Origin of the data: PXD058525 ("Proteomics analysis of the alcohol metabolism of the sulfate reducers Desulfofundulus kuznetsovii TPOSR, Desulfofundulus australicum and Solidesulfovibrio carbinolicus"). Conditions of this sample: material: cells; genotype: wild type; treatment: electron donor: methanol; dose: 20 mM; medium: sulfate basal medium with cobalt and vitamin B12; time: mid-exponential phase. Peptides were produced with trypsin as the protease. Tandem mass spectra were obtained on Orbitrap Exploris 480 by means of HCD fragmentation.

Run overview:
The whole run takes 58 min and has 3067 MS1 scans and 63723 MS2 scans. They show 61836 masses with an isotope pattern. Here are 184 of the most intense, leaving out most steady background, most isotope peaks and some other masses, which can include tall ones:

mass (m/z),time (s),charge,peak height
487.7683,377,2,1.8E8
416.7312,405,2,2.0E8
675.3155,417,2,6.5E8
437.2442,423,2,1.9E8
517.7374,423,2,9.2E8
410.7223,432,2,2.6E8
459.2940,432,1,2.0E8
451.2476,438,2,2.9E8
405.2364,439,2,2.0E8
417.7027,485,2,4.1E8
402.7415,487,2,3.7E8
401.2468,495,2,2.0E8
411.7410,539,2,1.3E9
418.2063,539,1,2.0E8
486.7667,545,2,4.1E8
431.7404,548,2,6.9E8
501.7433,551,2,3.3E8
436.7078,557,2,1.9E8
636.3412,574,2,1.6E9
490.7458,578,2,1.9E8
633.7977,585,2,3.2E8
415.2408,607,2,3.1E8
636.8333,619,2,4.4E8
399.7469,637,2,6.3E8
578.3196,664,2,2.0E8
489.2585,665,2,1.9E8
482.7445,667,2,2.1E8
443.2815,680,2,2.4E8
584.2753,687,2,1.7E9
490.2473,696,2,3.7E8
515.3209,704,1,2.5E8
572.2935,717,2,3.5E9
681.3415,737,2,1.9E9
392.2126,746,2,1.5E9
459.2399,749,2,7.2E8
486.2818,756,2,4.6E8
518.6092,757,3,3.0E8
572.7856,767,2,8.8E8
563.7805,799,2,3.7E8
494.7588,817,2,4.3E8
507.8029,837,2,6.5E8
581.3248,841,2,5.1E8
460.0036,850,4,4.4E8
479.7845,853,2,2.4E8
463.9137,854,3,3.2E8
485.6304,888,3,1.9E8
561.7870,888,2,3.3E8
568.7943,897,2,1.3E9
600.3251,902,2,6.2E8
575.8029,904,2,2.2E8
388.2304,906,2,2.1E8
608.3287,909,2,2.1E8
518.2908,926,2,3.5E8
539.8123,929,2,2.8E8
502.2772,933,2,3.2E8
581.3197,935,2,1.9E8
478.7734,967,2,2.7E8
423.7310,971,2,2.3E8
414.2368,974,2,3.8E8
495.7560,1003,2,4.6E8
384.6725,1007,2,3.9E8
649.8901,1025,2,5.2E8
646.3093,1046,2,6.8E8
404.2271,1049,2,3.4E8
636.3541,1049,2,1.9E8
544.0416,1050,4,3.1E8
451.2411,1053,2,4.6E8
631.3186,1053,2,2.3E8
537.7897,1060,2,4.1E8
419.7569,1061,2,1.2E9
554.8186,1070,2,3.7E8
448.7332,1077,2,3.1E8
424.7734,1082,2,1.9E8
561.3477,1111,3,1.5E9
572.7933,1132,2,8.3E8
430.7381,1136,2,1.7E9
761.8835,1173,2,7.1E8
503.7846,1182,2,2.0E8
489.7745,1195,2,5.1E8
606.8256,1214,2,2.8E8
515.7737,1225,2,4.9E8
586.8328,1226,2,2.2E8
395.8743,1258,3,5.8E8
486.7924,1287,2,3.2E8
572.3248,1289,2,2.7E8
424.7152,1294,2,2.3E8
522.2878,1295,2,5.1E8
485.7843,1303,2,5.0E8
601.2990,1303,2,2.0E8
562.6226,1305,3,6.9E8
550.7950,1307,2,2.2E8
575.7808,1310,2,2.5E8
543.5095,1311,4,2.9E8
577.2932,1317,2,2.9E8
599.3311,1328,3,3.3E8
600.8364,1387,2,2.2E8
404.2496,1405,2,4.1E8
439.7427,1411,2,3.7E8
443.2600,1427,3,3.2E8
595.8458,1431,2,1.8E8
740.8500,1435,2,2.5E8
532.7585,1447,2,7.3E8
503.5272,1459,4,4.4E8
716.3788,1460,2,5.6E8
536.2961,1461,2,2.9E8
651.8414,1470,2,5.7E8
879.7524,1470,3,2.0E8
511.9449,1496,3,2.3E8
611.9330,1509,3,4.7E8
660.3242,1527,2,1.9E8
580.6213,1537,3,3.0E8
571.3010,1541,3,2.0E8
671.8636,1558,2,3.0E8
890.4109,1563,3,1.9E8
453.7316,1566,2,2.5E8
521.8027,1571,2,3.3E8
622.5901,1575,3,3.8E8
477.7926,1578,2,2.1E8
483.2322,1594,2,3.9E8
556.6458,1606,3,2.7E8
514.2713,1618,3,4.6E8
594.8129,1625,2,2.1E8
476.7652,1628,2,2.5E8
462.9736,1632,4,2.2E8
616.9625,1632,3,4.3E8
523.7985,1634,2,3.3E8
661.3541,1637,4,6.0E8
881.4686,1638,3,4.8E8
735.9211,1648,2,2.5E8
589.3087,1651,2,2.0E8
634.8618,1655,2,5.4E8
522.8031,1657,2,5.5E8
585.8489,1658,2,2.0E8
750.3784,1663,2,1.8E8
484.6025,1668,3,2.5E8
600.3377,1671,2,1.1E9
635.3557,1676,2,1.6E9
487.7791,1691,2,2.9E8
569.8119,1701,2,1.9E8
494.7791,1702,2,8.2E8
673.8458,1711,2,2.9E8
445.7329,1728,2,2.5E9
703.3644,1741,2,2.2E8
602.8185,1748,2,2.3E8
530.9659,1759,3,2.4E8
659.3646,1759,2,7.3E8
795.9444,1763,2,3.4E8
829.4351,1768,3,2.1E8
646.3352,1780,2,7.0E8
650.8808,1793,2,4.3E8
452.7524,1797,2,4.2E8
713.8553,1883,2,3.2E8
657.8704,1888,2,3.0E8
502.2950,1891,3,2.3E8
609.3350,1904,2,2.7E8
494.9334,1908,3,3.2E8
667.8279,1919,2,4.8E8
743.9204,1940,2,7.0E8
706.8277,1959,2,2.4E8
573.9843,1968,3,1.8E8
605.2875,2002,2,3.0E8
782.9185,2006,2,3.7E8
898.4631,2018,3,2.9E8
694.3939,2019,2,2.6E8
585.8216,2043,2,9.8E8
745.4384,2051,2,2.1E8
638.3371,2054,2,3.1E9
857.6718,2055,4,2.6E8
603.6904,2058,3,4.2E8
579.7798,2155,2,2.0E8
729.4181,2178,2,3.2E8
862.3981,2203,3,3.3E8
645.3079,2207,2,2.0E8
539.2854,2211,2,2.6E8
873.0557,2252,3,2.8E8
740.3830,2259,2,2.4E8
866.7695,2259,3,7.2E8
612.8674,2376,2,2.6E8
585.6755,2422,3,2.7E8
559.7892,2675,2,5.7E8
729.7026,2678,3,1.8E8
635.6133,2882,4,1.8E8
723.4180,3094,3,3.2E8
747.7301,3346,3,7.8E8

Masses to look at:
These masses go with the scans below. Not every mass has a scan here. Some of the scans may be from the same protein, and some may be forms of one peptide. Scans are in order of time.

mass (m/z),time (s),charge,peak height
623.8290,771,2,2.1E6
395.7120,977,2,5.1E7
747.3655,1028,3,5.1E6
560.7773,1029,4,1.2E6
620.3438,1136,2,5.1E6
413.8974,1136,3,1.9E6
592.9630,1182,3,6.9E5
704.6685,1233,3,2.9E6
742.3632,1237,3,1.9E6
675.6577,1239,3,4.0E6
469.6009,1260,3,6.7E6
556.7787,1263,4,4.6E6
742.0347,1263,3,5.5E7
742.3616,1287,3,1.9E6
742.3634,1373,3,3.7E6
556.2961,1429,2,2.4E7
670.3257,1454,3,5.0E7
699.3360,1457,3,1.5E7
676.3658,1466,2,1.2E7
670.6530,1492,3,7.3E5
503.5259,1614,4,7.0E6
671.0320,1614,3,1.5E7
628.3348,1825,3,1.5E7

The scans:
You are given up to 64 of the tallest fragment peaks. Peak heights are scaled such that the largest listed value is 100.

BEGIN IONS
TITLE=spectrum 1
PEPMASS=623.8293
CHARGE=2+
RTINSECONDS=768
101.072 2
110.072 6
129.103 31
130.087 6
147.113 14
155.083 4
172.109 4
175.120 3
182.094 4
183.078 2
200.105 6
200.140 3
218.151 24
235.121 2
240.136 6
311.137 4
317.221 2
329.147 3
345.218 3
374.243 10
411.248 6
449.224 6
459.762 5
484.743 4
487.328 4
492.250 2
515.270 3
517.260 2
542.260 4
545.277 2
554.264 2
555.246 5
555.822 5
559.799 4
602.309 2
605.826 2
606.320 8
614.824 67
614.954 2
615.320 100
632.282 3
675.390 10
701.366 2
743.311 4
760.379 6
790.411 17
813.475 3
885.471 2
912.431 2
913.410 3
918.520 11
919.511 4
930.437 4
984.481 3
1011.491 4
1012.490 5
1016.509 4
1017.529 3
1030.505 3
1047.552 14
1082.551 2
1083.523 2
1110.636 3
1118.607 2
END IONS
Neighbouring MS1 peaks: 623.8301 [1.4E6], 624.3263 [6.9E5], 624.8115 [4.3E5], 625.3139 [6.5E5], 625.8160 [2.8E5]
Rank 1: QAEKDGMIGVAK [0.99]
Source protein: Rubrerythrin (C3Y92_09105, A0A4P6HKD0, Solidesulfovibrio carbinolicus)
Peak identities: 615.320 p-NH3++, 614.824 p-H2O++, 129.103 y1-H2O, 218.151 y2, 790.411 y8, 1047.552 y10, 147.113 y1, 918.520 y9, 374.243 y4, 675.390 y7, 130.087 y1-NH3, 200.105 b2, 555.246 b5-NH3, 1012.490 b10-NH3, 459.762 y9++, 172.109 a2, 311.137 b3-H2O, 743.311 b7-NH3, 930.437 b9, 559.799 y11++, 487.328 y5, 542.260 b11-NH3++, 1011.491 b10-H2O, 182.094 b2-H2O, 913.410 b9-NH3, 200.140 y2-H2O, 329.147 b3, 515.270 y10-H2O++, 183.078 b2-NH3, 1082.551 b11-H2O, 101.072 a1, 554.264 b5-H2O, 1083.523 b11-NH3, 1118.607 y11, 317.221 y3, 912.431 b9-H2O

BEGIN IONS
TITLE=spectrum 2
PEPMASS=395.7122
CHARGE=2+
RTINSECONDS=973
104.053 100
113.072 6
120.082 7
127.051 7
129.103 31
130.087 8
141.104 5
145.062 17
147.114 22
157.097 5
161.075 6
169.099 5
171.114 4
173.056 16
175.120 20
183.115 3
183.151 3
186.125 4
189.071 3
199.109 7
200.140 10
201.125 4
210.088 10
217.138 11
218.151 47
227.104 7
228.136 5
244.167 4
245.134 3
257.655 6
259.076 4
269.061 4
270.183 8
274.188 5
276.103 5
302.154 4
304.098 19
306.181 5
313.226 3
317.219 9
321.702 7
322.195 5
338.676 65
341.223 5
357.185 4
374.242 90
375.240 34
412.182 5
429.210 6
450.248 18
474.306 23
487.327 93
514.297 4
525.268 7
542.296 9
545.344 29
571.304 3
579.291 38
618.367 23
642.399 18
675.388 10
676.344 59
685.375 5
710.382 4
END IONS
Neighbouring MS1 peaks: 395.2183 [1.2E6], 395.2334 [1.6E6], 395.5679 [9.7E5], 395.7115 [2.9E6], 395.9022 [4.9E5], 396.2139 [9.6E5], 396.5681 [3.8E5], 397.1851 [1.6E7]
Against scan 1, the neutral mass is about 456.23 Da lighter. The peaks in common include scan 1's y1, y2, y3, y4, y5 and y7.
Rank 1: DGMIGVAK [0.99]
Source protein: Rubrerythrin (C3Y92_09105, A0A4P6HKD0, Solidesulfovibrio carbinolicus)
Peak identities: 104.053 imm. M, 487.327 y5, 374.242 y4, 218.151 y2, 129.103 y1-H2O, 618.367 y6, 147.114 y1, 304.098 b3, 145.062 a2, 173.056 b2, 217.138 internal-MI-CO, 200.140 y2-H2O, 675.388 y7, 317.219 y3, 270.183 internal-IGV, 130.087 y1-NH3, 161.075 internal-GM-CO, 341.223 internal-IGVA, 228.136 internal-GVA, 276.103 a3, 157.097 internal-GV, 302.154 internal-GMI, 201.125 y2-NH3, 244.167 y5++, 171.114 internal-IG, 245.134 internal-MI, 189.071 internal-GM
Further peaks fit a co-eluting peptide: GKENLPAVTVR (3+, m/z 395.23): 175.120 y1, 186.125 b2, 274.188 y2, 375.240 y3, 429.210 b4, 474.306 y4, 542.296 b5, 545.344 y5, 642.399 y6, 710.382 b7

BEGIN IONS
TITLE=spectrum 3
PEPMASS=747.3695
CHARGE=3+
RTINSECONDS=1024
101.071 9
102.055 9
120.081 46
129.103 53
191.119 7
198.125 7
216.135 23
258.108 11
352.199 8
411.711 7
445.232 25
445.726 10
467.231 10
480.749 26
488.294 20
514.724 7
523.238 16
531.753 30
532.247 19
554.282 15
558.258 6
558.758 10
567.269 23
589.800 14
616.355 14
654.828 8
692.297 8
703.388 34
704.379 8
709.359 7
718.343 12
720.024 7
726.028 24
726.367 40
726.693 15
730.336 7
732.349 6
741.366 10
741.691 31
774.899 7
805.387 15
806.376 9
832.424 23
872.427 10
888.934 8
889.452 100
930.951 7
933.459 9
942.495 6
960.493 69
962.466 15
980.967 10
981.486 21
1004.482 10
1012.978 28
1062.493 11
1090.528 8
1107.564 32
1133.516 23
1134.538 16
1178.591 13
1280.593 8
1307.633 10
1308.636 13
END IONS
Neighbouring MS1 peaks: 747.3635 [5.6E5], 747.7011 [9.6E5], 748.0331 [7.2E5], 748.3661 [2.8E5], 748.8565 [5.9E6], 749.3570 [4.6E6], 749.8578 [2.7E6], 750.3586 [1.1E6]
Rank 1: SKTM[+15.9949]NNLQEAFAGESQANRK [0.99]
Source protein: Rubrerythrin (C3Y92_09105, A0A4P6HKD0, Solidesulfovibrio carbinolicus)
Peak identities: 889.452 y8, 960.493 y9, 129.103 y1-H2O, 120.081 imm. F, 726.367 p-CH4SO+++ isotope, 703.388 y6, 1107.564 y10, 741.691 p-NH3+++, 531.753 b9++, 1012.978 y18++, 480.749 y9++, 445.232 y8++, 726.028 p-CH4SO+++, 216.135 b2, 567.269 b10++, 1133.516 b10, 832.424 y7, 488.294 y4, 523.238 b9-NH3++, 554.282 y10++, 805.387 b7, 962.466 y17++, 589.800 y11++, 616.355 y5, 1308.636 y12 isotope, 1178.591 y11, 718.343 y13++, 1062.493 b9, 258.108 internal-QE, 1307.633 y12, 558.758 b10-NH3++, 741.366 p-H2O+++, 467.231 b8++, 1004.482 y18-NH3++, 872.427 y8-NH3, 102.055 imm. E, 933.459 b8, 101.071 imm. Q, 888.934 y16++, 352.199 y6++, 1090.528 y10-NH3, 692.297 b6, 1280.593 b11, 774.899 y14++, 198.125 b2-H2O, 558.258 b10-H2O++

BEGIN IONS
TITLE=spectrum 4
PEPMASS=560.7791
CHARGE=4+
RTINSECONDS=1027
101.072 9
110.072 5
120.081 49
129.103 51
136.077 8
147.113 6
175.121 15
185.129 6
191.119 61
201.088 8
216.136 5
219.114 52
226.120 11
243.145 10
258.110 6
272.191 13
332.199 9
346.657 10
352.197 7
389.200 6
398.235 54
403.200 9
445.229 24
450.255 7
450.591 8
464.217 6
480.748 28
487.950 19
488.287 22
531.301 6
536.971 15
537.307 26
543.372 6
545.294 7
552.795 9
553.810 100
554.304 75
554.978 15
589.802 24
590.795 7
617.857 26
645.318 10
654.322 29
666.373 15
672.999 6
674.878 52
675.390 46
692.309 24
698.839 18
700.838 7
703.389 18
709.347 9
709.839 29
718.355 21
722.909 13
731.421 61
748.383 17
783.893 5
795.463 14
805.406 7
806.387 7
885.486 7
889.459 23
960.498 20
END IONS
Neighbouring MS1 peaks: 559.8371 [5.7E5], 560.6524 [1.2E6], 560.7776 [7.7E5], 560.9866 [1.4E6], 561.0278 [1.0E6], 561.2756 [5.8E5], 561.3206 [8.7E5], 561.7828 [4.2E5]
The same neutral mass as scan 3, in a different charge state and at about the same time. Shared peaks include that scan's y6, y6++, y8, y8++, y9, y9++, y11++ and y13++.
Rank 1: SKTM[+15.9949]NNLQEAFAGESQANRK [0.99]
Source protein: Rubrerythrin (C3Y92_09105, A0A4P6HKD0, Solidesulfovibrio carbinolicus)
Peak identities: 129.103 y1-H2O, 120.081 imm. F, 654.322 y12++, 709.839 y13-NH3++, 480.748 y9++, 445.229 y8++, 589.802 y11++, 692.309 b6, 889.459 y8, 718.355 y13++, 960.498 y9, 703.389 y6, 645.318 y12-H2O++, 346.657 b6++, 403.200 b7++, 101.072 imm. Q, 709.347 y13-H2O++, 352.197 y6++, 464.217 b4, 147.113 y1, 258.110 internal-AGE, 216.136 b2

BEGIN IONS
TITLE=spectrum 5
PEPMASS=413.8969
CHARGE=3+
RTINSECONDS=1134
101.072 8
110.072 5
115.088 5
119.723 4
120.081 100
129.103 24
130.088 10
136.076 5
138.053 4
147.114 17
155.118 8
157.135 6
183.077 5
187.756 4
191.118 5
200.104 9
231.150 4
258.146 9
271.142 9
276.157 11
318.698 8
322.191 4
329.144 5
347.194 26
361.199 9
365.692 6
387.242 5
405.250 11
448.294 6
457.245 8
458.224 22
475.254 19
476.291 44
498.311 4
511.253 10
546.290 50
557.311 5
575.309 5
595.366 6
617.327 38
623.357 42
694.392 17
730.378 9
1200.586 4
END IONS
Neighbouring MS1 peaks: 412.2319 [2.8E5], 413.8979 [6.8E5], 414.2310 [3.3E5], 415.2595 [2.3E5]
Rank 1: KYLAFAAQAEK [0.99]
Source protein: Rubrerythrin (C3Y92_09105, A0A4P6HKD0, Solidesulfovibrio carbinolicus)
Peak identities: 120.081 imm. F, 546.290 y5, 476.291 b4, 623.357 b5, 617.327 y6, 347.194 y3, 129.103 y1-H2O, 458.224 y4-NH3, 475.254 y4, 147.114 y1, 694.392 b6, 405.250 b3, 276.157 y2, 130.088 y1-NH3, 271.142 internal-AAQ, 258.146 y2-H2O, 200.104 internal-AQ, 457.245 y4-H2O, 101.072 imm. Q, 448.294 a4, 595.366 a5, 387.242 b3-H2O, 329.144 internal-QAE, 136.076 imm. Y

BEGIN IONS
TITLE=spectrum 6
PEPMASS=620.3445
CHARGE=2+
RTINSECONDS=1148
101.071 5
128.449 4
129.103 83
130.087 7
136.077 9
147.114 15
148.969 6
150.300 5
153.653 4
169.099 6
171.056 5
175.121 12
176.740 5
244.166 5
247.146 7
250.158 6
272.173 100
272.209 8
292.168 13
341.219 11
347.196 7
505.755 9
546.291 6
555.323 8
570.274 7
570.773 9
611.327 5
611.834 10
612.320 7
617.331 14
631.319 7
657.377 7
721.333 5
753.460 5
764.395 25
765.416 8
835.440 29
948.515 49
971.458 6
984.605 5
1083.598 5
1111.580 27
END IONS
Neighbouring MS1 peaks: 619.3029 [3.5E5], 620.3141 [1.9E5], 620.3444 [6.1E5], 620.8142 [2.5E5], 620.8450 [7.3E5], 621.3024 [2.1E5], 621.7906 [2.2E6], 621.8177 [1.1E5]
Same neutral mass as scan 5, at another charge and at about the same time. Shared peaks include scan 5's y1, y3, y5 and y6.
Rank 1: KYLAFAAQAEK [0.99]
Source protein: Rubrerythrin (C3Y92_09105, A0A4P6HKD0, Solidesulfovibrio carbinolicus)
Peak identities: 129.103 y1-H2O, 948.515 y9, 835.440 y8, 1111.580 y10, 764.395 y7, 147.114 y1, 617.331 y6, 292.168 b2, 611.834 p-NH3++, 136.077 imm. Y, 765.416 b7, 347.196 y3, 130.087 y1-NH3, 546.291 y5, 611.327 p-H2O++, 101.071 imm. Q

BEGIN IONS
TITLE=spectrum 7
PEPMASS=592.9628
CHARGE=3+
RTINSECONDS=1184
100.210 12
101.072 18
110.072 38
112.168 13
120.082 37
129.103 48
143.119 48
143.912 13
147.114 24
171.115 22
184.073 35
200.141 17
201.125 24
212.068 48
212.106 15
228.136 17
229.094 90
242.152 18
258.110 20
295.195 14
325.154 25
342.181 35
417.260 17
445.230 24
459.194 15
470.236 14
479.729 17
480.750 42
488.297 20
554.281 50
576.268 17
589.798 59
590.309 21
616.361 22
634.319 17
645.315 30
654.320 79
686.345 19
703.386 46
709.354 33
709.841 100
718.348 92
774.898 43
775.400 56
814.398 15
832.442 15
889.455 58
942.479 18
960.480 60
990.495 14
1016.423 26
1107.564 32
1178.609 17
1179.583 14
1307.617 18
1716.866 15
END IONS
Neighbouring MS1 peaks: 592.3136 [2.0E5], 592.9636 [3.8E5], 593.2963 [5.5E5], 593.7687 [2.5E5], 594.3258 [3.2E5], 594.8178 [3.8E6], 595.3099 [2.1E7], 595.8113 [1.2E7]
Relative to scan 3, this peptide measures about 463.22 Da lighter. The peaks in common include that scan's y9++, y10, y10++, y11, y11++, y12, y13++ and y14++. Moved by the same mass: scan 3's b8 to 470.236 (b4 here).
Rank 1: NNLQEAFAGESQANRK [0.99]
Source protein: Rubrerythrin (C3Y92_09105, A0A4P6HKD0, Solidesulfovibrio carbinolicus)
Peak identities: 709.841 y13-NH3++, 718.348 y13++, 229.094 b2, 654.320 y12++, 960.480 y9, 589.798 y11++, 889.455 y8, 775.400 y14++ isotope, 554.281 y10++, 129.103 y1-H2O, 212.068 b2-NH3, 703.386 y6, 774.898 y14++, 480.750 y9++, 120.082 imm. F, 342.181 b3, 709.354 y13-H2O++, 1107.564 y10, 645.315 y12-H2O++, 325.154 b3-NH3, 445.230 y8++, 147.114 y1, 616.361 y5, 258.110 internal-QE, 488.297 y4, 686.345 y6-NH3, 242.152 internal-LQ, 942.479 y9-H2O, 101.072 imm. Q, 1307.617 y12, 200.141 internal-NL-CO, 1178.609 y11, 417.260 y3, 228.136 internal-NL, 832.442 y7, 470.236 b4

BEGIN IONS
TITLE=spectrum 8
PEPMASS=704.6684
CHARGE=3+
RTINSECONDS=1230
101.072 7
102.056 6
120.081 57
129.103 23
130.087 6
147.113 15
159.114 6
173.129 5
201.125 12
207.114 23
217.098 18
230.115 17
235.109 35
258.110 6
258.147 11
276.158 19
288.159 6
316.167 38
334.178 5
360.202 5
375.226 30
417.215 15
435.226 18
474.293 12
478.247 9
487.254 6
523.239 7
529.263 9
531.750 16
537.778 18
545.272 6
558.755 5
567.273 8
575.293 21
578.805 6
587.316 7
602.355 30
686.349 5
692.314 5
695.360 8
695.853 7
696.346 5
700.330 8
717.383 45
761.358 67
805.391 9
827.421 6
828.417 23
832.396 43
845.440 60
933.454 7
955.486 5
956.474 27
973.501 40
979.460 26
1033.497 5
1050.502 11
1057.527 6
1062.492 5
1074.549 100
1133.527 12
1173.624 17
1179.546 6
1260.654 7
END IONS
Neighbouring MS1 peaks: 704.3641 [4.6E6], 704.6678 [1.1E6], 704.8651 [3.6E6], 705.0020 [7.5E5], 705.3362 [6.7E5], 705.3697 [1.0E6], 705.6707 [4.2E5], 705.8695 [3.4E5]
Against scan 3, this peptide measures about 128.10 Da lighter. Shared peaks include that scan's b7, b8, b9, b9++, b10 and b10++. Shifted by that mass: that scan's y6 to 575.293 (y5 here), y8 to 761.358 (y7 here), y9 to 832.396 (y8 here), y10 to 979.460 (y9 here), y11 to 1050.502 (y10 here).
Rank 1: SKTM[+15.9949]NNLQEAFAGESQANR [0.99]
Source protein: Rubrerythrin (C3Y92_09105, A0A4P6HKD0, Solidesulfovibrio carbinolicus)
Peak identities: 761.358 y7, 120.081 imm. F, 832.396 y8, 979.460 y9, 575.293 y5, 531.750 b9++, 1133.527 b10, 1050.502 y10, 805.391 b7, 567.273 b10++, 523.239 b9-NH3++, 933.454 b8, 101.072 imm. Q, 258.110 internal-AGE, 1179.546 y11, 102.056 imm. E, 558.755 b10-NH3++, 360.202 y3, 692.314 b6, 1062.492 b9
Further peaks fit a co-eluting peptide: FSVTQQDGAVVEK (2+, m/z 704.36): 147.113 y1, 235.109 b2, 276.158 y2, 334.178 b3, 375.226 y3, 435.226 b4, 474.293 y4, 602.355 y6, 717.383 y7, 845.440 y8, 973.501 y9, 1033.497 b10, 1074.549 y10, 1173.624 y11, 1260.654 y12

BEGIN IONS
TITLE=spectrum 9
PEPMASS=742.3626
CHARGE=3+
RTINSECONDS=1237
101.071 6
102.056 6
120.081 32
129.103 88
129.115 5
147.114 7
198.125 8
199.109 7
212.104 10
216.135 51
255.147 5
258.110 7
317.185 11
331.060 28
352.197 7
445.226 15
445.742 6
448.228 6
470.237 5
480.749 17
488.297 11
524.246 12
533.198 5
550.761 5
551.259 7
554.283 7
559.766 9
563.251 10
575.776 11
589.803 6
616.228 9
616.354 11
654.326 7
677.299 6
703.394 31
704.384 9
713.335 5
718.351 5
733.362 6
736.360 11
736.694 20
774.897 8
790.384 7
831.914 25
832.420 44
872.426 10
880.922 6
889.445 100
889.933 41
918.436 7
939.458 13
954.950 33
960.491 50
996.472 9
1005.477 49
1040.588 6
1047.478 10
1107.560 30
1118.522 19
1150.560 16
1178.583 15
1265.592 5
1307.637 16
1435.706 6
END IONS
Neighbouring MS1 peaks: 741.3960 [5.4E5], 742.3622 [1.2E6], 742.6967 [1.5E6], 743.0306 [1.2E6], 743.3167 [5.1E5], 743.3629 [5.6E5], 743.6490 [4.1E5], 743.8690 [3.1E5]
Relative to scan 3, the neutral mass is about 15.02 Da lighter. The peaks in common include that scan's y9++, y10, y10++, y11, y11++, y12, y13++ and y14++. Shifted by that mass, divided by the ion's charge: that scan's b7 to 790.384, b8 to 918.436, b9 to 1047.478, b9++ to 524.246, b10++ to 559.766.
Rank 1: SKTMN[+0.9840]NLQEAFAGESQANRK [0.98]
Source protein: Rubrerythrin (C3Y92_09105, A0A4P6HKD0, Solidesulfovibrio carbinolicus)
Peak identities: 889.445 y8, 129.103 y1-H2O, 216.135 b2, 960.491 y9, 1005.477 y18++, 832.420 y7, 954.950 y17++, 120.081 imm. F, 703.394 y6, 1107.560 y10, 831.914 y15++, 736.694 p-NH3+++, 1118.522 b10, 480.749 y9++, 1307.637 y12, 1178.583 y11, 445.226 y8++, 524.246 b9++, 488.297 y4, 736.360 p-H2O+++, 616.354 y5, 317.185 b3, 872.426 y8-NH3, 563.251 b5, 1047.478 b9, 559.766 b10++, 996.472 y18-H2O++, 774.897 y14++, 198.125 b2-H2O, 654.326 y12++, 790.384 b7, 554.283 y10++, 918.436 b8, 352.197 y6++, 199.109 b2-NH3, 551.259 b10-NH3++, 258.110 internal-QE, 147.114 y1, 880.922 y16-NH3++, 102.056 imm. E, 448.228 b4, 1435.706 y13, 101.071 imm. Q, 589.803 y11++, 677.299 b6, 718.351 y13++, 129.115 imm. R, 550.761 b10-H2O++, 1265.592 b11

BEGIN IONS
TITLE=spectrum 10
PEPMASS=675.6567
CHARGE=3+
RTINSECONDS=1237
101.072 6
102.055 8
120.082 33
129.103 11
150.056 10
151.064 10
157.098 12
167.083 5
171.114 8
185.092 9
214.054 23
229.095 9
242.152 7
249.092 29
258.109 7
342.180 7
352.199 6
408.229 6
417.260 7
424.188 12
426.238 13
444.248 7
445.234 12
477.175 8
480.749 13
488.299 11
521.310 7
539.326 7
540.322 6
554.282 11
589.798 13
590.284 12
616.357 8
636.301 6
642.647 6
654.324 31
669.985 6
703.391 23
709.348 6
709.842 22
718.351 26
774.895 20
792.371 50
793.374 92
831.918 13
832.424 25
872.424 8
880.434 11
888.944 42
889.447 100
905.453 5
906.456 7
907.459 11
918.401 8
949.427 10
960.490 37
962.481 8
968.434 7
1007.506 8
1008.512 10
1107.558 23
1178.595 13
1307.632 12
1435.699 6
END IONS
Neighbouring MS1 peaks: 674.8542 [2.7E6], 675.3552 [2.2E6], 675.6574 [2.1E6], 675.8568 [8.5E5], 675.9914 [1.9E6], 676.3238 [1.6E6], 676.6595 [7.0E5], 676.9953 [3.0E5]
Against scan 3, this peptide measures about 215.14 Da lighter. The peaks in common include that scan's y10, y10++, y11, y11++, y12, y13++, y14++ and y16++.
Rank 1: TM[+15.9949]NNLQEAFAGESQANRK [0.99]
Source protein: Rubrerythrin (C3Y92_09105, A0A4P6HKD0, Solidesulfovibrio carbinolicus)
Peak identities: 889.447 y8, 888.944 y16++, 960.490 y9, 120.082 imm. F, 654.324 y12++, 249.092 b2, 718.351 y13++, 832.424 y7, 1107.558 y10, 703.391 y6, 709.842 y13-NH3++, 774.895 y14++, 480.749 y9++, 1178.595 y11, 589.798 y11++, 831.918 y15++, 1307.632 y12, 445.234 y8++, 880.434 y16-NH3++, 129.103 y1-H2O, 488.299 y4, 554.282 y10++, 185.092 b2-CH4SO, 229.095 internal-NN, 872.424 y8-NH3, 616.357 y5, 477.175 b4, 918.401 b8, 102.055 imm. E, 342.180 internal-NNL, 417.260 y3, 258.109 internal-QE, 101.072 imm. Q, 1435.699 y13, 352.199 y6++, 709.348 y13-H2O++, 669.985 p-NH3+++
Further peaks fit a co-eluting peptide: LGATTIPMSGGSTR (2+, m/z 674.85): 171.114 b2, 242.152 b3, 444.248 b5, 792.371 y8, 905.453 y9

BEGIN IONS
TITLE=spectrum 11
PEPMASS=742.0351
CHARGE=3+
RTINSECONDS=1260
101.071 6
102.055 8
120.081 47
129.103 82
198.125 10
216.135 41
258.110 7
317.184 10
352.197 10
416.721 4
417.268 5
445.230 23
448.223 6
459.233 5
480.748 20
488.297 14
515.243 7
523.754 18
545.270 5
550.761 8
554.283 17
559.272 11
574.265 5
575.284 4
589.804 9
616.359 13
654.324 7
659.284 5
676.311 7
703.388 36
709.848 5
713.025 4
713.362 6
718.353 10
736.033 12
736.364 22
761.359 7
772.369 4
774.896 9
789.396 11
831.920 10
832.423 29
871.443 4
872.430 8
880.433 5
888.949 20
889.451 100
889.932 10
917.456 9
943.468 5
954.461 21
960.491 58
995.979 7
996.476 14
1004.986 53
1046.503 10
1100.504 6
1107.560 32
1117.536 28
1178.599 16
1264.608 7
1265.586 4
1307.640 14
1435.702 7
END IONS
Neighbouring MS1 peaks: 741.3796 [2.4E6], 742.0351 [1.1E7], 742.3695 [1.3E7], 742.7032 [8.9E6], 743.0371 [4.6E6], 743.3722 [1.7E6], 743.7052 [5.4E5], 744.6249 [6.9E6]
Against scan 9, the neutral mass is about 0.98 Da lighter. Shared peaks include that scan's y11, y11++, y12, y12++, y13, y13++, y14++ and y15++. Moved by the same mass, divided by the ion's charge: that scan's b6 to 676.311, b7 to 789.396, b8 to 917.456, b9 to 1046.503, b9++ to 523.754.
Rank 1: SKTMNNLQEAFAGESQANRK [0.99]
Source protein: Rubrerythrin (C3Y92_09105, A0A4P6HKD0, Solidesulfovibrio carbinolicus)
Peak identities: 889.451 y8, 129.103 y1-H2O, 960.491 y9, 1004.986 y18++, 120.081 imm. F, 216.135 b2, 703.388 y6, 1107.560 y10, 1117.536 b10, 445.230 y8++, 736.364 p-NH3+++, 954.461 y17++, 480.748 y9++, 523.754 b9++, 554.283 y10++, 1178.599 y11, 488.297 y4, 996.476 y18-NH3++, 1307.640 y12, 616.359 y5, 736.033 p-H2O+++, 559.272 b10++, 789.396 b7, 1046.503 b9, 718.353 y13++, 317.184 b3, 352.197 y6++, 831.920 y15++, 198.125 b2-H2O, 917.456 b8, 774.896 y14++, 589.804 y11++, 872.430 y8-NH3, 102.055 imm. E, 550.761 b10-NH3++, 676.311 b6, 654.324 y12++, 515.243 b9-NH3++, 1264.608 b11, 995.979 y18-H2O++, 761.359 b14++, 258.110 internal-QE, 1435.702 y13, 713.362 y19+++ isotope, 448.223 b4, 1100.504 b10-NH3, 101.071 imm. Q, 659.284 b6-NH3, 943.468 y9-NH3, 459.233 b8++, 880.433 y16-NH3++, 416.721 y7++, 772.369 b7-NH3, 713.025 y19+++, 871.443 y8-H2O

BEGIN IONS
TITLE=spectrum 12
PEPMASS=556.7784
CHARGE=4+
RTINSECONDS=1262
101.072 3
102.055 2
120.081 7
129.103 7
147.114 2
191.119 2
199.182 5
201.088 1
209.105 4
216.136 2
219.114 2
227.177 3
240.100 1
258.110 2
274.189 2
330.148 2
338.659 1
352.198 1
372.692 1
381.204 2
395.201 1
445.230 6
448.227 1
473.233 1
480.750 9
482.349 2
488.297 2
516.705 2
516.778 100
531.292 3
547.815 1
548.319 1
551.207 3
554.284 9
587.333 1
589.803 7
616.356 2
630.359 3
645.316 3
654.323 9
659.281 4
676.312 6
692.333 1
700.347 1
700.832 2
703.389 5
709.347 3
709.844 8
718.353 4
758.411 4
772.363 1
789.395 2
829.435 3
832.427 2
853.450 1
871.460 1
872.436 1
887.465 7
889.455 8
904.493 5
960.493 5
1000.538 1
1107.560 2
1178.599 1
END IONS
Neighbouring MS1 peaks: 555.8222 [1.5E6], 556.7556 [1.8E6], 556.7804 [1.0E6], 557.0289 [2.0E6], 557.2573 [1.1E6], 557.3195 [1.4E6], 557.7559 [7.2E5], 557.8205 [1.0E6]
The same neutral mass as scan 11, in a different charge state and at about the same time. The peaks in common include scan 11's y9, y9++, y10, y10++, y11, y11++, y12++ and y13++.
Rank 1: SKTMNNLQEAFAGESQANRK [0.99]
Source protein: Rubrerythrin (C3Y92_09105, A0A4P6HKD0, Solidesulfovibrio carbinolicus)
Peak identities: 554.284 y10++, 480.750 y9++, 654.323 y12++, 709.844 y13-NH3++, 889.455 y8, 120.081 imm. F, 589.803 y11++, 129.103 y1-H2O, 676.312 b6, 445.230 y8++, 960.493 y9, 703.389 y6, 718.353 y13++, 659.281 b6-NH3, 645.316 y12-H2O++, 709.347 y13-H2O++, 101.072 imm. Q, 258.110 internal-AGE, 789.395 b7, 216.136 b2, 330.148 b6-NH3++, 488.297 y4, 832.427 y7, 147.114 y1, 616.356 y5, 102.055 imm. E, 1107.560 y10, 772.363 b7-NH3, 338.659 b6++, 352.198 y6++, 395.201 b7++, 240.100 internal-AGE-H2O, 1178.599 y11, 448.227 b4

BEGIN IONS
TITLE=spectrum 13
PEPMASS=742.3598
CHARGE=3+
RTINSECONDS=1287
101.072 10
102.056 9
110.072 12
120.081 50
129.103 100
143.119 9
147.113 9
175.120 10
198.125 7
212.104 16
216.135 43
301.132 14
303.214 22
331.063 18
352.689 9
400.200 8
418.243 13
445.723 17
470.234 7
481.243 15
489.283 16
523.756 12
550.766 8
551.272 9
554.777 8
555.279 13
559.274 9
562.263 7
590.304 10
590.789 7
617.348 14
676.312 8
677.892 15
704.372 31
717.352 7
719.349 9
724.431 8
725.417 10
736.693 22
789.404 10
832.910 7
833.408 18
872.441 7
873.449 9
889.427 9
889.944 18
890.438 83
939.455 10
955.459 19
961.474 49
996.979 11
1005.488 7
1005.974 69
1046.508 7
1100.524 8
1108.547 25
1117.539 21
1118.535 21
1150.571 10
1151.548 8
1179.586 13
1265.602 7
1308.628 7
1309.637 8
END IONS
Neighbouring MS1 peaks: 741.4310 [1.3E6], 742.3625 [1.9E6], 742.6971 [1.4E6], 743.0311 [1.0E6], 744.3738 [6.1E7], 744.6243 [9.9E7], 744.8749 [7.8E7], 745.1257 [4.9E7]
The same precursor as scan 9. A modification may sit on another residue here, which would move the fragments between the two sites. The peaks in common include that scan's b2, y1 and y18++.
Rank 1: SKTMNNLQEAFAGESQAN[+0.9840]RK [0.99]
Source protein: Rubrerythrin (C3Y92_09105, A0A4P6HKD0, Solidesulfovibrio carbinolicus)
Peak identities: 129.103 y1-H2O, 890.438 y8, 120.081 imm. F, 961.474 y9, 216.135 b2, 704.372 y6, 1108.547 y10, 303.214 y2, 736.693 p-NH3+++, 1118.535 b10 isotope, 1117.539 b10, 833.408 y7, 445.723 y8++, 489.283 y4, 481.243 y9++, 617.348 y5, 1179.586 y11, 418.243 y3, 523.756 b9++, 996.979 y18-NH3++, 789.404 b7, 590.304 y11++, 101.072 imm. Q, 147.113 y1, 352.689 y6++, 889.427 y16++, 102.056 imm. E, 559.274 b10++, 551.272 b10-NH3++ isotope, 550.766 b10-NH3++, 676.312 b6, 1309.637 y12 isotope, 1100.524 b10-NH3, 554.777 y10++, 1005.488 y18++, 562.263 b5, 1308.628 y12, 1046.508 b9, 872.441 y8-H2O, 198.125 b2-H2O

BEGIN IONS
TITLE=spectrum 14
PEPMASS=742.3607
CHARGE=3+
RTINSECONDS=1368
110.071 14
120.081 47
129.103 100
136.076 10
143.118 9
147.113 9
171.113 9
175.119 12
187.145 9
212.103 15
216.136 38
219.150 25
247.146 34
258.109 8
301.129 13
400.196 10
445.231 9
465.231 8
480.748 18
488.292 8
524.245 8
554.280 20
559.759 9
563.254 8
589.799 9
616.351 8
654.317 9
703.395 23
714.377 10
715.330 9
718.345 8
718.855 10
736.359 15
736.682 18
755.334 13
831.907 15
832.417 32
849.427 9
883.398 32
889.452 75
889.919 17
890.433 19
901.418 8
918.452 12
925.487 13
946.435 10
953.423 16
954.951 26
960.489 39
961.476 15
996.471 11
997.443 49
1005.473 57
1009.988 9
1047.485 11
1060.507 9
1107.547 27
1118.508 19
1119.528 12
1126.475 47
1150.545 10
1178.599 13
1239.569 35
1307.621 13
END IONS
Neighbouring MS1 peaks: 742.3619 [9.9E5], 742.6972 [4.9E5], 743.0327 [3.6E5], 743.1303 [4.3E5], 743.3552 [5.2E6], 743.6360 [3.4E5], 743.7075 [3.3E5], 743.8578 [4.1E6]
The same precursor as scan 13. A modification may sit on another residue here, which would move the fragments between the two sites. Shared peaks include that scan's b2, y1 and y18++.
Rank 1: SKTMN[+0.9840]NLQEAFAGESQANRK [0.95]
Source protein: Rubrerythrin (C3Y92_09105, A0A4P6HKD0, Solidesulfovibrio carbinolicus)
Peak identities: 129.103 y1-H2O, 889.452 y8, 1005.473 y18++, 120.081 imm. F, 960.489 y9, 216.136 b2, 832.417 y7, 1107.547 y10, 954.951 y17++, 703.395 y6, 554.280 y10++, 1118.508 b10, 480.748 y9++, 736.682 p-NH3+++, 953.423 b18-NH3++, 831.907 y15++, 736.359 p-H2O+++, 1307.621 y12, 1178.599 y11, 918.452 b8, 1047.485 b9, 996.471 y18-H2O++, 946.435 y17-NH3++, 147.113 y1, 589.799 y11++, 559.759 b10++, 445.231 y8++, 1060.507 y19-H2O++, 654.317 y12++, 524.245 b9++, 718.345 y13++, 563.254 b5, 488.292 y4, 258.109 internal-QE, 616.351 y5, 901.418 b8-NH3

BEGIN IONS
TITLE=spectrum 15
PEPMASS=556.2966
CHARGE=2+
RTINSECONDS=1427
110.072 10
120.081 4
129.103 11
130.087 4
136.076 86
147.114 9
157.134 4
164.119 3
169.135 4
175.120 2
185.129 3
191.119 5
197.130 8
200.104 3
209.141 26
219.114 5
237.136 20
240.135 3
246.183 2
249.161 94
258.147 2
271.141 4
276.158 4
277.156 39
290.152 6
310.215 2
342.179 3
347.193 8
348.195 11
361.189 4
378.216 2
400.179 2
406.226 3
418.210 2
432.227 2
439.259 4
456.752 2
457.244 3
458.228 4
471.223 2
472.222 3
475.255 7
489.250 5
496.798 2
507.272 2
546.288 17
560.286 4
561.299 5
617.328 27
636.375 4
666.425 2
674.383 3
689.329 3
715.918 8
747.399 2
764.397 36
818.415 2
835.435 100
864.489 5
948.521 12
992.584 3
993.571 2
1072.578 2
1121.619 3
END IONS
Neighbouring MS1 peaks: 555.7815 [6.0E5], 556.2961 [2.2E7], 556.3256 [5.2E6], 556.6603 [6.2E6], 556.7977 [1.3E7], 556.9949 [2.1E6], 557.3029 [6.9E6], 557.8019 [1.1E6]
Compared with scan 5, the neutral mass is about 128.09 Da lighter. The peaks in common include scan 5's y1, y2, y3, y4, y5 and y6. Moved by the same mass: that scan's b3 to 277.156 (b2 here), b4 to 348.195 (b3 here).
Rank 1: YLAFAAQAEK [0.99]
Source protein: Rubrerythrin (C3Y92_09105, A0A4P6HKD0, Solidesulfovibrio carbinolicus)
Peak identities: 835.435 y8, 249.161 a2, 136.076 imm. Y, 277.156 b2, 764.397 y7, 617.328 y6, 546.288 y5, 948.521 y9, 348.195 b3, 129.103 y1-H2O, 147.114 y1, 347.193 y3, 475.255 y4, 290.152 internal-AFA, 219.114 internal-AF, 191.119 internal-AF-CO, 157.134 internal-LA-CO, 130.087 y1-NH3, 361.189 internal-AFAA, 458.228 y4-NH3, 276.158 y2, 120.081 imm. F, 271.141 internal-AAQ, 200.104 internal-AQ, 457.244 y4-H2O, 185.129 internal-LA, 342.179 internal-AAQA, 258.147 y2-H2O, 418.210 internal-FAAQ, 818.415 b8-H2O
Further peaks fit a co-eluting peptide: HVPVIEKVEGGYLVK (3+, m/z 556.33): 237.136 b2, 246.183 y2, 636.375 y6, 864.489 y8, 992.584 y9, 1121.619 y10

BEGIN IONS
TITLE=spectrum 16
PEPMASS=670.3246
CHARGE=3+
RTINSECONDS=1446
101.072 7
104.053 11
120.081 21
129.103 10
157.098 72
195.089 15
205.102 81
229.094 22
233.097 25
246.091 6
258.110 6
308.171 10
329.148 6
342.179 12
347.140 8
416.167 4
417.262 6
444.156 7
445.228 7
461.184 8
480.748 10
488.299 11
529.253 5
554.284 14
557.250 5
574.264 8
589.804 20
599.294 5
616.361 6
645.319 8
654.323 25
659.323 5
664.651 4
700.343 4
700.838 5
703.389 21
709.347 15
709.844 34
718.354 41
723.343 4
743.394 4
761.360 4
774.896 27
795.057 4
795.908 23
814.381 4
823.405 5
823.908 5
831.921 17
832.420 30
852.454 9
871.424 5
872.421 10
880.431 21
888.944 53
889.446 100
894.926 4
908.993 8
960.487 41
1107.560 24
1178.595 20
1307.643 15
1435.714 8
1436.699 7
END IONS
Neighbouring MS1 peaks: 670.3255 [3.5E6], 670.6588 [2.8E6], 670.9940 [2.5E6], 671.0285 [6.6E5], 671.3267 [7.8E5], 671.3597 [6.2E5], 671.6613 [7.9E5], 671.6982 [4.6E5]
Against scan 10, this peptide measures about 16.00 Da lighter. The peaks in common include scan 10's y11++, y12, y12++, y13, y13++, y14++, y15++ and y16++. Shifted by that mass: scan 10's b2 to 233.097, b4 to 461.184.
Rank 1: TMNNLQEAFAGESQANRK [0.99]
Source protein: Rubrerythrin (C3Y92_09105, A0A4P6HKD0, Solidesulfovibrio carbinolicus)
Peak identities: 889.446 y8, 205.102 a2, 888.944 y16++, 960.487 y9, 718.354 y13++, 709.844 y13-NH3++, 832.420 y7, 774.896 y14++, 654.323 y12++, 233.097 b2, 1107.560 y10, 229.094 internal-NN, 880.431 y16-NH3++, 703.389 y6, 120.081 imm. F, 589.804 y11++, 1178.595 y11, 831.921 y15++, 1307.643 y12, 709.347 y13-H2O++, 554.284 y10++, 342.179 internal-NNL, 104.053 imm. M, 488.299 y4, 872.421 y8-NH3, 129.103 y1-H2O, 480.748 y9++, 574.264 b5, 1435.714 y13, 461.184 b4, 645.319 y12-H2O++, 347.140 b3, 445.228 y8++, 101.072 imm. Q, 444.156 b4-NH3, 616.361 y5, 329.148 internal-QEA, 417.262 y3, 258.110 internal-QE, 246.091 internal-MN, 823.908 y15-NH3++ isotope, 557.250 b5-NH3, 823.405 y15-NH3++, 664.651 p-NH3+++

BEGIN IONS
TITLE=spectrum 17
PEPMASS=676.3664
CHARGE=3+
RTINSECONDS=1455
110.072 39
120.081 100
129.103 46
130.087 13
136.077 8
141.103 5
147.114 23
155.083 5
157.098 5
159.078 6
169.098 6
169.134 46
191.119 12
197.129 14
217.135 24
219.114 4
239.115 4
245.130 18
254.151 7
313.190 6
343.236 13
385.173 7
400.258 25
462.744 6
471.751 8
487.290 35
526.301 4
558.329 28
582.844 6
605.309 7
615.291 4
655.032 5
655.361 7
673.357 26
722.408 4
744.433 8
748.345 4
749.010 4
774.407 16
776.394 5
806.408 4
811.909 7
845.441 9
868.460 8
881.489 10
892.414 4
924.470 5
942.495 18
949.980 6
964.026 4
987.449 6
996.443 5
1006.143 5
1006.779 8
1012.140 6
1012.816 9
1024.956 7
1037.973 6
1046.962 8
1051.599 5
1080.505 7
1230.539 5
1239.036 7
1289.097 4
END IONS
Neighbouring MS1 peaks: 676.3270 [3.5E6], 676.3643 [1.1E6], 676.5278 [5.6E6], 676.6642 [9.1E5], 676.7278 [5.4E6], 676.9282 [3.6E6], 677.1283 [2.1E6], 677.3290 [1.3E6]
Rank 1: KYLAFAAQAEKDGM[+15.9949]IGVAK [0.90]
Source protein: Rubrerythrin (C3Y92_09105, A0A4P6HKD0, Solidesulfovibrio carbinolicus)
Peak identities: 120.081 imm. F, 129.103 y1-H2O, 147.114 y1, 130.087 y1-NH3, 136.077 imm. Y, 868.460 y17++, 811.909 y16++, 949.980 y18++, 776.394 y15++, 806.408 y8

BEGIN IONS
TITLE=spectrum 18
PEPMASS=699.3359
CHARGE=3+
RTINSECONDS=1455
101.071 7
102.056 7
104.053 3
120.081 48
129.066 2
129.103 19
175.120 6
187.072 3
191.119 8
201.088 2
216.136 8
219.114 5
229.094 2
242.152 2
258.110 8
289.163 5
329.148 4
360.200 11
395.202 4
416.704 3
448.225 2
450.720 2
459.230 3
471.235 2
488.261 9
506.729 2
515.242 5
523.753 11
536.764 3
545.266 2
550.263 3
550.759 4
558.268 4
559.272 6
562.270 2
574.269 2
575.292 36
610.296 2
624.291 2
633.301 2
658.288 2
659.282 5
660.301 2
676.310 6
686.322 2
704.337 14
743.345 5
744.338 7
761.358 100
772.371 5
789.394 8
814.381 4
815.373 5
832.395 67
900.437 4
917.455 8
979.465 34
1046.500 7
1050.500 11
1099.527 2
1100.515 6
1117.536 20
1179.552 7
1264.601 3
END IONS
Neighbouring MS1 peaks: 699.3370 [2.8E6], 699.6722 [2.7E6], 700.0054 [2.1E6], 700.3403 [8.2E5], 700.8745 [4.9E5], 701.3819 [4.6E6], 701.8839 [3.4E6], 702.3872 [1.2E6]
Compared with scan 8, the neutral mass is about 16.00 Da lighter. The peaks in common include scan 8's y3, y5, y7, y8, y9, y10 and y11. Moved by the same mass, divided by the ion's charge: scan 8's b6 to 676.310, b7 to 789.394, b8 to 917.455, b9 to 1046.500, b9++ to 523.753.
Rank 1: SKTMNNLQEAFAGESQANR [0.95]
Source protein: Rubrerythrin (C3Y92_09105, A0A4P6HKD0, Solidesulfovibrio carbinolicus)
Peak identities: 761.358 y7, 832.395 y8, 120.081 imm. F, 575.292 y5, 979.465 y9, 1117.536 b10, 704.337 y6, 1050.500 y10, 360.200 y3, 523.753 b9++, 488.261 y4, 789.394 b7, 258.110 internal-QE, 917.455 b8, 191.119 internal-AF-CO, 216.136 b2, 102.056 imm. E, 1046.500 b9, 101.071 imm. Q, 1179.552 y11, 744.338 y7-NH3, 175.120 y1, 1100.515 b10-NH3, 559.272 b10++, 676.310 b6, 219.114 internal-AF, 289.163 y2, 815.373 y8-NH3, 515.242 b9-NH3++, 659.282 b6-NH3, 772.371 b7-NH3, 743.345 y7-H2O, 329.148 internal-QEA, 550.759 b10-NH3++, 814.381 y8-H2O, 558.268 y5-NH3, 395.202 b7++, 900.437 b8-NH3, 104.053 imm. M, 416.704 y8++, 1264.601 b11, 459.230 b8++, 187.072 internal-GE, 550.263 b10-H2O++, 450.720 b8-NH3++, 129.066 internal-AG, 242.152 internal-LQ, 1099.527 b10-H2O, 686.322 y6-H2O, 448.225 b4, 471.235 y4-NH3, 229.094 internal-NN, 624.291 b11-NH3++, 201.088 internal-EA, 562.270 b5

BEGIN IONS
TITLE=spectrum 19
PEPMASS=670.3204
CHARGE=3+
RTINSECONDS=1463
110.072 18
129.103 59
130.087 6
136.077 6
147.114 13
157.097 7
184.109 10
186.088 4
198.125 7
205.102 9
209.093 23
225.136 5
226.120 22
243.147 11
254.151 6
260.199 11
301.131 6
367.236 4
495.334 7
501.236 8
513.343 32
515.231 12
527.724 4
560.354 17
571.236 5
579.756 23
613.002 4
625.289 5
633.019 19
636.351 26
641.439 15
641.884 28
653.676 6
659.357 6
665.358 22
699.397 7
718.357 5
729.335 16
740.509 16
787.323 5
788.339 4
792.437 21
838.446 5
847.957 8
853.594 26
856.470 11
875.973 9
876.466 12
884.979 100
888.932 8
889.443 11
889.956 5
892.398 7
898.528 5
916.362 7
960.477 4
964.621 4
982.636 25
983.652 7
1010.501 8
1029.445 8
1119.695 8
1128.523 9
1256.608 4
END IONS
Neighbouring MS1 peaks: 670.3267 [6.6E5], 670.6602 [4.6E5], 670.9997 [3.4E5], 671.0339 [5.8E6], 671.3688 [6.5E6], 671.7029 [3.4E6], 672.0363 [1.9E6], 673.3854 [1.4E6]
The same precursor as scan 16 and at about the same time. Shared peaks include scan 16's y8, y9, y13++ and y16++.
Rank 1: TMNNLQEAFAGESQANRK [0.90]
Source protein: Rubrerythrin (C3Y92_09105, A0A4P6HKD0, Solidesulfovibrio carbinolicus)
Peak identities: 129.103 y1-H2O, 147.114 y1, 889.443 y8, 205.102 a2, 888.932 y16++, 130.087 y1-NH3, 718.357 y13++, 960.477 y9

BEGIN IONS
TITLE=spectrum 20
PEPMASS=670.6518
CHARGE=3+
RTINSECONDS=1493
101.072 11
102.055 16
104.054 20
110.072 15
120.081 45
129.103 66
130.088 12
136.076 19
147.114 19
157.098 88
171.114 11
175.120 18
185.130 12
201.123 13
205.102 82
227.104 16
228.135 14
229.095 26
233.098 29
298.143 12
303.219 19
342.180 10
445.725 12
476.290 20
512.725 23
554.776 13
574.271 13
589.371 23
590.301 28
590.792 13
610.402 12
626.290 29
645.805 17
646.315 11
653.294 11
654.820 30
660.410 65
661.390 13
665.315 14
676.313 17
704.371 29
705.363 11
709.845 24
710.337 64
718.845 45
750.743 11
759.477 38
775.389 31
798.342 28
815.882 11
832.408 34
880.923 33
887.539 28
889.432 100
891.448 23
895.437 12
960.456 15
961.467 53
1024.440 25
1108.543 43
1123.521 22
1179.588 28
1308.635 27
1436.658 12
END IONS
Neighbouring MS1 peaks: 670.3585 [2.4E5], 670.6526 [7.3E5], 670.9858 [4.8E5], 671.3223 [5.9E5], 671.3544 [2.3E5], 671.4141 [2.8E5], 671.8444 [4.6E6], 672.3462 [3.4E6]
Against scan 16, this peptide measures about 0.98 Da heavier. Recurring here: that scan's b2 and b5. Shifted by that mass, divided by the ion's charge: that scan's y6 to 704.371, y8++ to 445.725, y9 to 961.467, y10 to 1108.543, y10++ to 554.776.
Rank 1: TMNNLQEAFAGESQAN[+0.9840]RK [0.95]; alternatively TMNNLQEAFAGESQ[+0.9840]ANRK [0.05]
The site of the modification is ambiguous.
Source protein: Rubrerythrin (C3Y92_09105, A0A4P6HKD0, Solidesulfovibrio carbinolicus)
Peak identities for the leading candidate: 889.432 y16++, 205.102 a2, 129.103 y1-H2O, 710.337 y13-NH3++, 961.467 y9, 120.081 imm. F, 718.845 y13++, 1108.543 y10, 832.408 y15++, 880.923 y16-NH3++, 775.389 y14++, 654.820 y12++, 704.371 y6, 233.098 b2, 1179.588 y11, 590.301 y11++, 1308.635 y12, 229.095 internal-NN, 709.845 y13-H2O++, 104.054 imm. M, 303.219 y2, 147.114 y1, 645.805 y12-H2O++, 102.055 imm. E, 228.135 internal-NL, 574.271 b5, 554.776 y10++, 1436.658 y13, 130.088 y1-NH3, 445.725 y8++, 646.315 y12-NH3++, 101.072 imm. Q, 342.180 internal-NNL

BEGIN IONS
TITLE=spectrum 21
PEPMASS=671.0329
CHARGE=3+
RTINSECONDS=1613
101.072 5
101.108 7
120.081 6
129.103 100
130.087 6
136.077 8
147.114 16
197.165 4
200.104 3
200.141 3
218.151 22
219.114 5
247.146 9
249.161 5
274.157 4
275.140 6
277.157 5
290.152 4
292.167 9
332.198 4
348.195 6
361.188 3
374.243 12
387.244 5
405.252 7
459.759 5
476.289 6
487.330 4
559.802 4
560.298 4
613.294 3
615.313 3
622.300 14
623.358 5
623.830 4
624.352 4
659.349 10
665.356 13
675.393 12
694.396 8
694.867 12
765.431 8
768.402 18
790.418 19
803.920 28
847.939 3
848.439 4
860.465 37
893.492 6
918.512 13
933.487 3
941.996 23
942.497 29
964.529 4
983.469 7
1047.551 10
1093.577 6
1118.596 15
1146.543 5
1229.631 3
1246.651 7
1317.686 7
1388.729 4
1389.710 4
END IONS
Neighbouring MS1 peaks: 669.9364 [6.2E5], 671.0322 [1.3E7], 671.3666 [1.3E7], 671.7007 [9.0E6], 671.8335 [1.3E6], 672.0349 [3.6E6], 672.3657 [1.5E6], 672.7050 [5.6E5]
Compared with scan 17, this peptide measures about 16.00 Da lighter. Recurring here: that scan's y1. Moved by the same mass, divided by the ion's charge: scan 17's y8 to 790.418, y15++ to 768.402, y16++ to 803.920, y17++ to 860.465, y18++ to 941.996.
Rank 1: KYLAFAAQAEKDGMIGVAK [0.99]
Source protein: Rubrerythrin (C3Y92_09105, A0A4P6HKD0, Solidesulfovibrio carbinolicus)
Peak identities: 129.103 y1-H2O, 860.465 y17++, 942.497 y18++ isotope, 803.920 y16++, 941.996 y18++, 218.151 y2, 790.418 y8, 768.402 y15++, 147.114 y1, 1118.596 y11, 665.356 p-NH3+++, 918.512 y9, 694.867 y14++, 675.393 y7, 374.243 y4, 1047.551 y10, 659.349 y13++, 292.167 b2, 694.396 b6, 136.077 imm. Y, 765.431 b7, 405.252 b3, 1317.686 y13, 101.108 a1, 1246.651 y12, 120.081 imm. F, 275.140 b2-NH3, 348.195 internal-YLA, 893.492 b8, 476.289 b4, 130.087 y1-NH3, 1093.577 b10, 459.759 y9++, 623.358 b5, 101.072 imm. Q, 249.161 internal-YL-CO, 219.114 internal-AF, 387.244 b3-H2O, 277.157 internal-YL, 290.152 internal-AFA, 487.330 y5, 964.529 b9, 274.157 b2-H2O, 1388.729 y14, 623.830 y12++, 332.198 internal-LAF, 848.439 b16++ isotope, 559.802 y11++, 200.141 y2-H2O, 361.188 internal-AFAA, 1229.631 y12-NH3, 615.313 y12-NH3++, 933.487 y18-NH3++, 847.939 b16++, 200.104 internal-AQ

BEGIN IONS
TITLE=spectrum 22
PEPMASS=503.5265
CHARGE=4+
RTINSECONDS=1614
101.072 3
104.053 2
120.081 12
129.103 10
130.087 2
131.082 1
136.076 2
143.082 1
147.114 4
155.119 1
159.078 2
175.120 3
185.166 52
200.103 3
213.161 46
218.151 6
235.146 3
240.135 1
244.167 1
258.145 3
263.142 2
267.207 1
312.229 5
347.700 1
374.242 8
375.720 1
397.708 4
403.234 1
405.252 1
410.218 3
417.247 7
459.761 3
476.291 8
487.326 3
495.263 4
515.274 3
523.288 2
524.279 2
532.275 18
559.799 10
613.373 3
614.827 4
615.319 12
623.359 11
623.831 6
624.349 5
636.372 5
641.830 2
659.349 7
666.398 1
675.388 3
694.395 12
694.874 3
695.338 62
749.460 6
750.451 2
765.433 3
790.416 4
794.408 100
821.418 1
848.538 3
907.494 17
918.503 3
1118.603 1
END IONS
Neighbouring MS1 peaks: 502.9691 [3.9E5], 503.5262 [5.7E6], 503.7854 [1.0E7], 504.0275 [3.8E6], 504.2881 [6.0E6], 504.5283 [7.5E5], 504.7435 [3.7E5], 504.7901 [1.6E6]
The same neutral mass as scan 21, at another charge and at about the same time. The peaks in common include scan 21's y8, y9, y9++, y11, y11++, y12++, y13++ and y14++.
Rank 1: KYLAFAAQAEKDGMIGVAK [0.99]
Source protein: Rubrerythrin (C3Y92_09105, A0A4P6HKD0, Solidesulfovibrio carbinolicus)
Peak identities: 694.395 b6, 615.319 y12-NH3++, 120.081 imm. F, 623.359 b5, 129.103 y1-H2O, 559.799 y11++, 374.242 y4, 476.291 b4, 659.349 y13++, 218.151 y2, 623.831 y12++, 790.416 y8, 495.263 internal-YLAF, 614.827 y12-H2O++, 147.114 y1, 487.326 y5, 694.874 y14++, 459.761 y9++, 918.503 y9, 675.388 y7, 101.072 imm. Q, 765.433 b7, 515.274 y10-H2O++, 136.076 imm. Y, 524.279 y10++, 104.053 imm. M, 130.087 y1-NH3, 1118.603 y11, 666.398 a6, 403.234 internal-LAFA, 347.700 b6++, 405.252 b3, 244.167 y5++
Further peaks fit a co-eluting peptide: VLVYDLER (2+, m/z 503.79): 175.120 y1, 213.161 b2, 312.229 b3, 417.247 y3, 532.275 y4, 695.338 y5, 794.408 y6, 907.494 y7

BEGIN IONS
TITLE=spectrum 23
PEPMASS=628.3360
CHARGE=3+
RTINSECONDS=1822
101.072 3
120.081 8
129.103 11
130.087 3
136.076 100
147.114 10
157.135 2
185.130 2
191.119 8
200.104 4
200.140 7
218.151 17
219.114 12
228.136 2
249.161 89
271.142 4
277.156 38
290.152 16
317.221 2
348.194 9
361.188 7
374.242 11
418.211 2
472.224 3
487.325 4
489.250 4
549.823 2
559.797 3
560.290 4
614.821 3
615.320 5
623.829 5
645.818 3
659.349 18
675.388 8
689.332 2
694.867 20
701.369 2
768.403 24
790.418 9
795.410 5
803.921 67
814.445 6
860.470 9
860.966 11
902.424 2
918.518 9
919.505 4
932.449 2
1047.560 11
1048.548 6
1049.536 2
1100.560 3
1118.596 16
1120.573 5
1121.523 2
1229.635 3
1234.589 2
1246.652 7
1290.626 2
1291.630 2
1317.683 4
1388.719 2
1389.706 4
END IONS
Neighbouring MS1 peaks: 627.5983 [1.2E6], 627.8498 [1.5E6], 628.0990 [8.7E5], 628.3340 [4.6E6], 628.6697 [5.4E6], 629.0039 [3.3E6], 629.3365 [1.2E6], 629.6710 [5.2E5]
Against scan 21, the neutral mass is about 128.09 Da lighter. Recurring here: that scan's y12++, y13, y13++, y14, y14++, y15++, y16++ and y17++. Shifted by that mass: that scan's b3 to 277.156 (b2 here), b4 to 348.194 (b3 here).
Rank 1: YLAFAAQAEKDGMIGVAK [0.99]
Source protein: Rubrerythrin (C3Y92_09105, A0A4P6HKD0, Solidesulfovibrio carbinolicus)
Peak identities: 136.076 imm. Y, 249.161 a2, 803.921 y16++, 277.156 b2, 768.403 y15++, 694.867 y14++, 659.349 y13++, 218.151 y2, 290.152 internal-AFA, 1118.596 y11, 219.114 internal-AF, 374.242 y4, 860.966 y17++ isotope, 1047.560 y10, 129.103 y1-H2O, 147.114 y1, 918.518 y9, 348.194 b3, 860.470 y17++, 790.418 y8, 191.119 internal-AF-CO, 120.081 imm. F, 675.388 y7, 361.188 internal-AFAA, 200.140 y2-H2O, 1246.652 y12, 615.320 y12-NH3++, 623.829 y12++, 795.410 y16-NH3++, 1317.683 y13, 487.325 y5, 200.104 internal-AQ, 271.142 internal-AAQ, 559.797 y11++, 1229.635 y12-NH3, 130.087 y1-NH3, 614.821 y12-H2O++, 101.072 imm. Q, 157.135 internal-LA-CO, 1388.719 y14, 228.136 internal-GVA, 185.130 internal-LA, 418.211 internal-FAAQ, 317.221 y3

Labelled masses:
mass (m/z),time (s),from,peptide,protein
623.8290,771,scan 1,QAEKDGMIGVAK,Rubrerythrin (A0A4P6HKD0)
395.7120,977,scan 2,DGMIGVAK,Rubrerythrin (A0A4P6HKD0)
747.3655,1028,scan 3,SKTM[+15.9949]NNLQEAFAGESQANRK,Rubrerythrin (A0A4P6HKD0)
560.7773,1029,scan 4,SKTM[+15.9949]NNLQEAFAGESQANRK,Rubrerythrin (A0A4P6HKD0)
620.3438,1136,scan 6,KYLAFAAQAEK,Rubrerythrin (A0A4P6HKD0)
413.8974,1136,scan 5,KYLAFAAQAEK,Rubrerythrin (A0A4P6HKD0)
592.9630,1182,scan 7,NNLQEAFAGESQANRK,Rubrerythrin (A0A4P6HKD0)
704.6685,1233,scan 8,SKTM[+15.9949]NNLQEAFAGESQANR,Rubrerythrin (A0A4P6HKD0)
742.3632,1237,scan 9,SKTMN[+0.9840]NLQEAFAGESQANRK,Rubrerythrin (A0A4P6HKD0)
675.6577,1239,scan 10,TM[+15.9949]NNLQEAFAGESQANRK,Rubrerythrin (A0A4P6HKD0)
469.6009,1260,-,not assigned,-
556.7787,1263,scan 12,SKTMNNLQEAFAGESQANRK,Rubrerythrin (A0A4P6HKD0)
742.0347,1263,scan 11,SKTMNNLQEAFAGESQANRK,Rubrerythrin (A0A4P6HKD0)
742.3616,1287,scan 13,SKTMNNLQEAFAGESQAN[+0.9840]RK,Rubrerythrin (A0A4P6HKD0)
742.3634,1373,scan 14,SKTMN[+0.9840]NLQEAFAGESQANRK,Rubrerythrin (A0A4P6HKD0)
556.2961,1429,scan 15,YLAFAAQAEK,Rubrerythrin (A0A4P6HKD0)
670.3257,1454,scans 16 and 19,TMNNLQEAFAGESQANRK,Rubrerythrin (A0A4P6HKD0)
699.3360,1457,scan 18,SKTMNNLQEAFAGESQANR,Rubrerythrin (A0A4P6HKD0)
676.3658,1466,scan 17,KYLAFAAQAEKDGM[+15.9949]IGVAK,Rubrerythrin (A0A4P6HKD0)
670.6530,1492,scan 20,TMNNLQEAFAGESQAN[+0.9840]RK (site uncertain),Rubrerythrin (A0A4P6HKD0)
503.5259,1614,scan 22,KYLAFAAQAEKDGMIGVAK,Rubrerythrin (A0A4P6HKD0)
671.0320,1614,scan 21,KYLAFAAQAEKDGMIGVAK,Rubrerythrin (A0A4P6HKD0)
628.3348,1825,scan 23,YLAFAAQAEKDGMIGVAK,Rubrerythrin (A0A4P6HKD0)

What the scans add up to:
- Scans 1, 2, 3, 4, 5, 6, 7, 8, 9, 10, 11, 12, 13, 14, 15, 16, 17, 18, 19, 20, 21, 22 and 23: 10 peptides of Rubrerythrin (C3Y92_09105, A0A4P6HKD0, Solidesulfovibrio carbinolicus). These scans cover residues 2-39 of its 164 residues.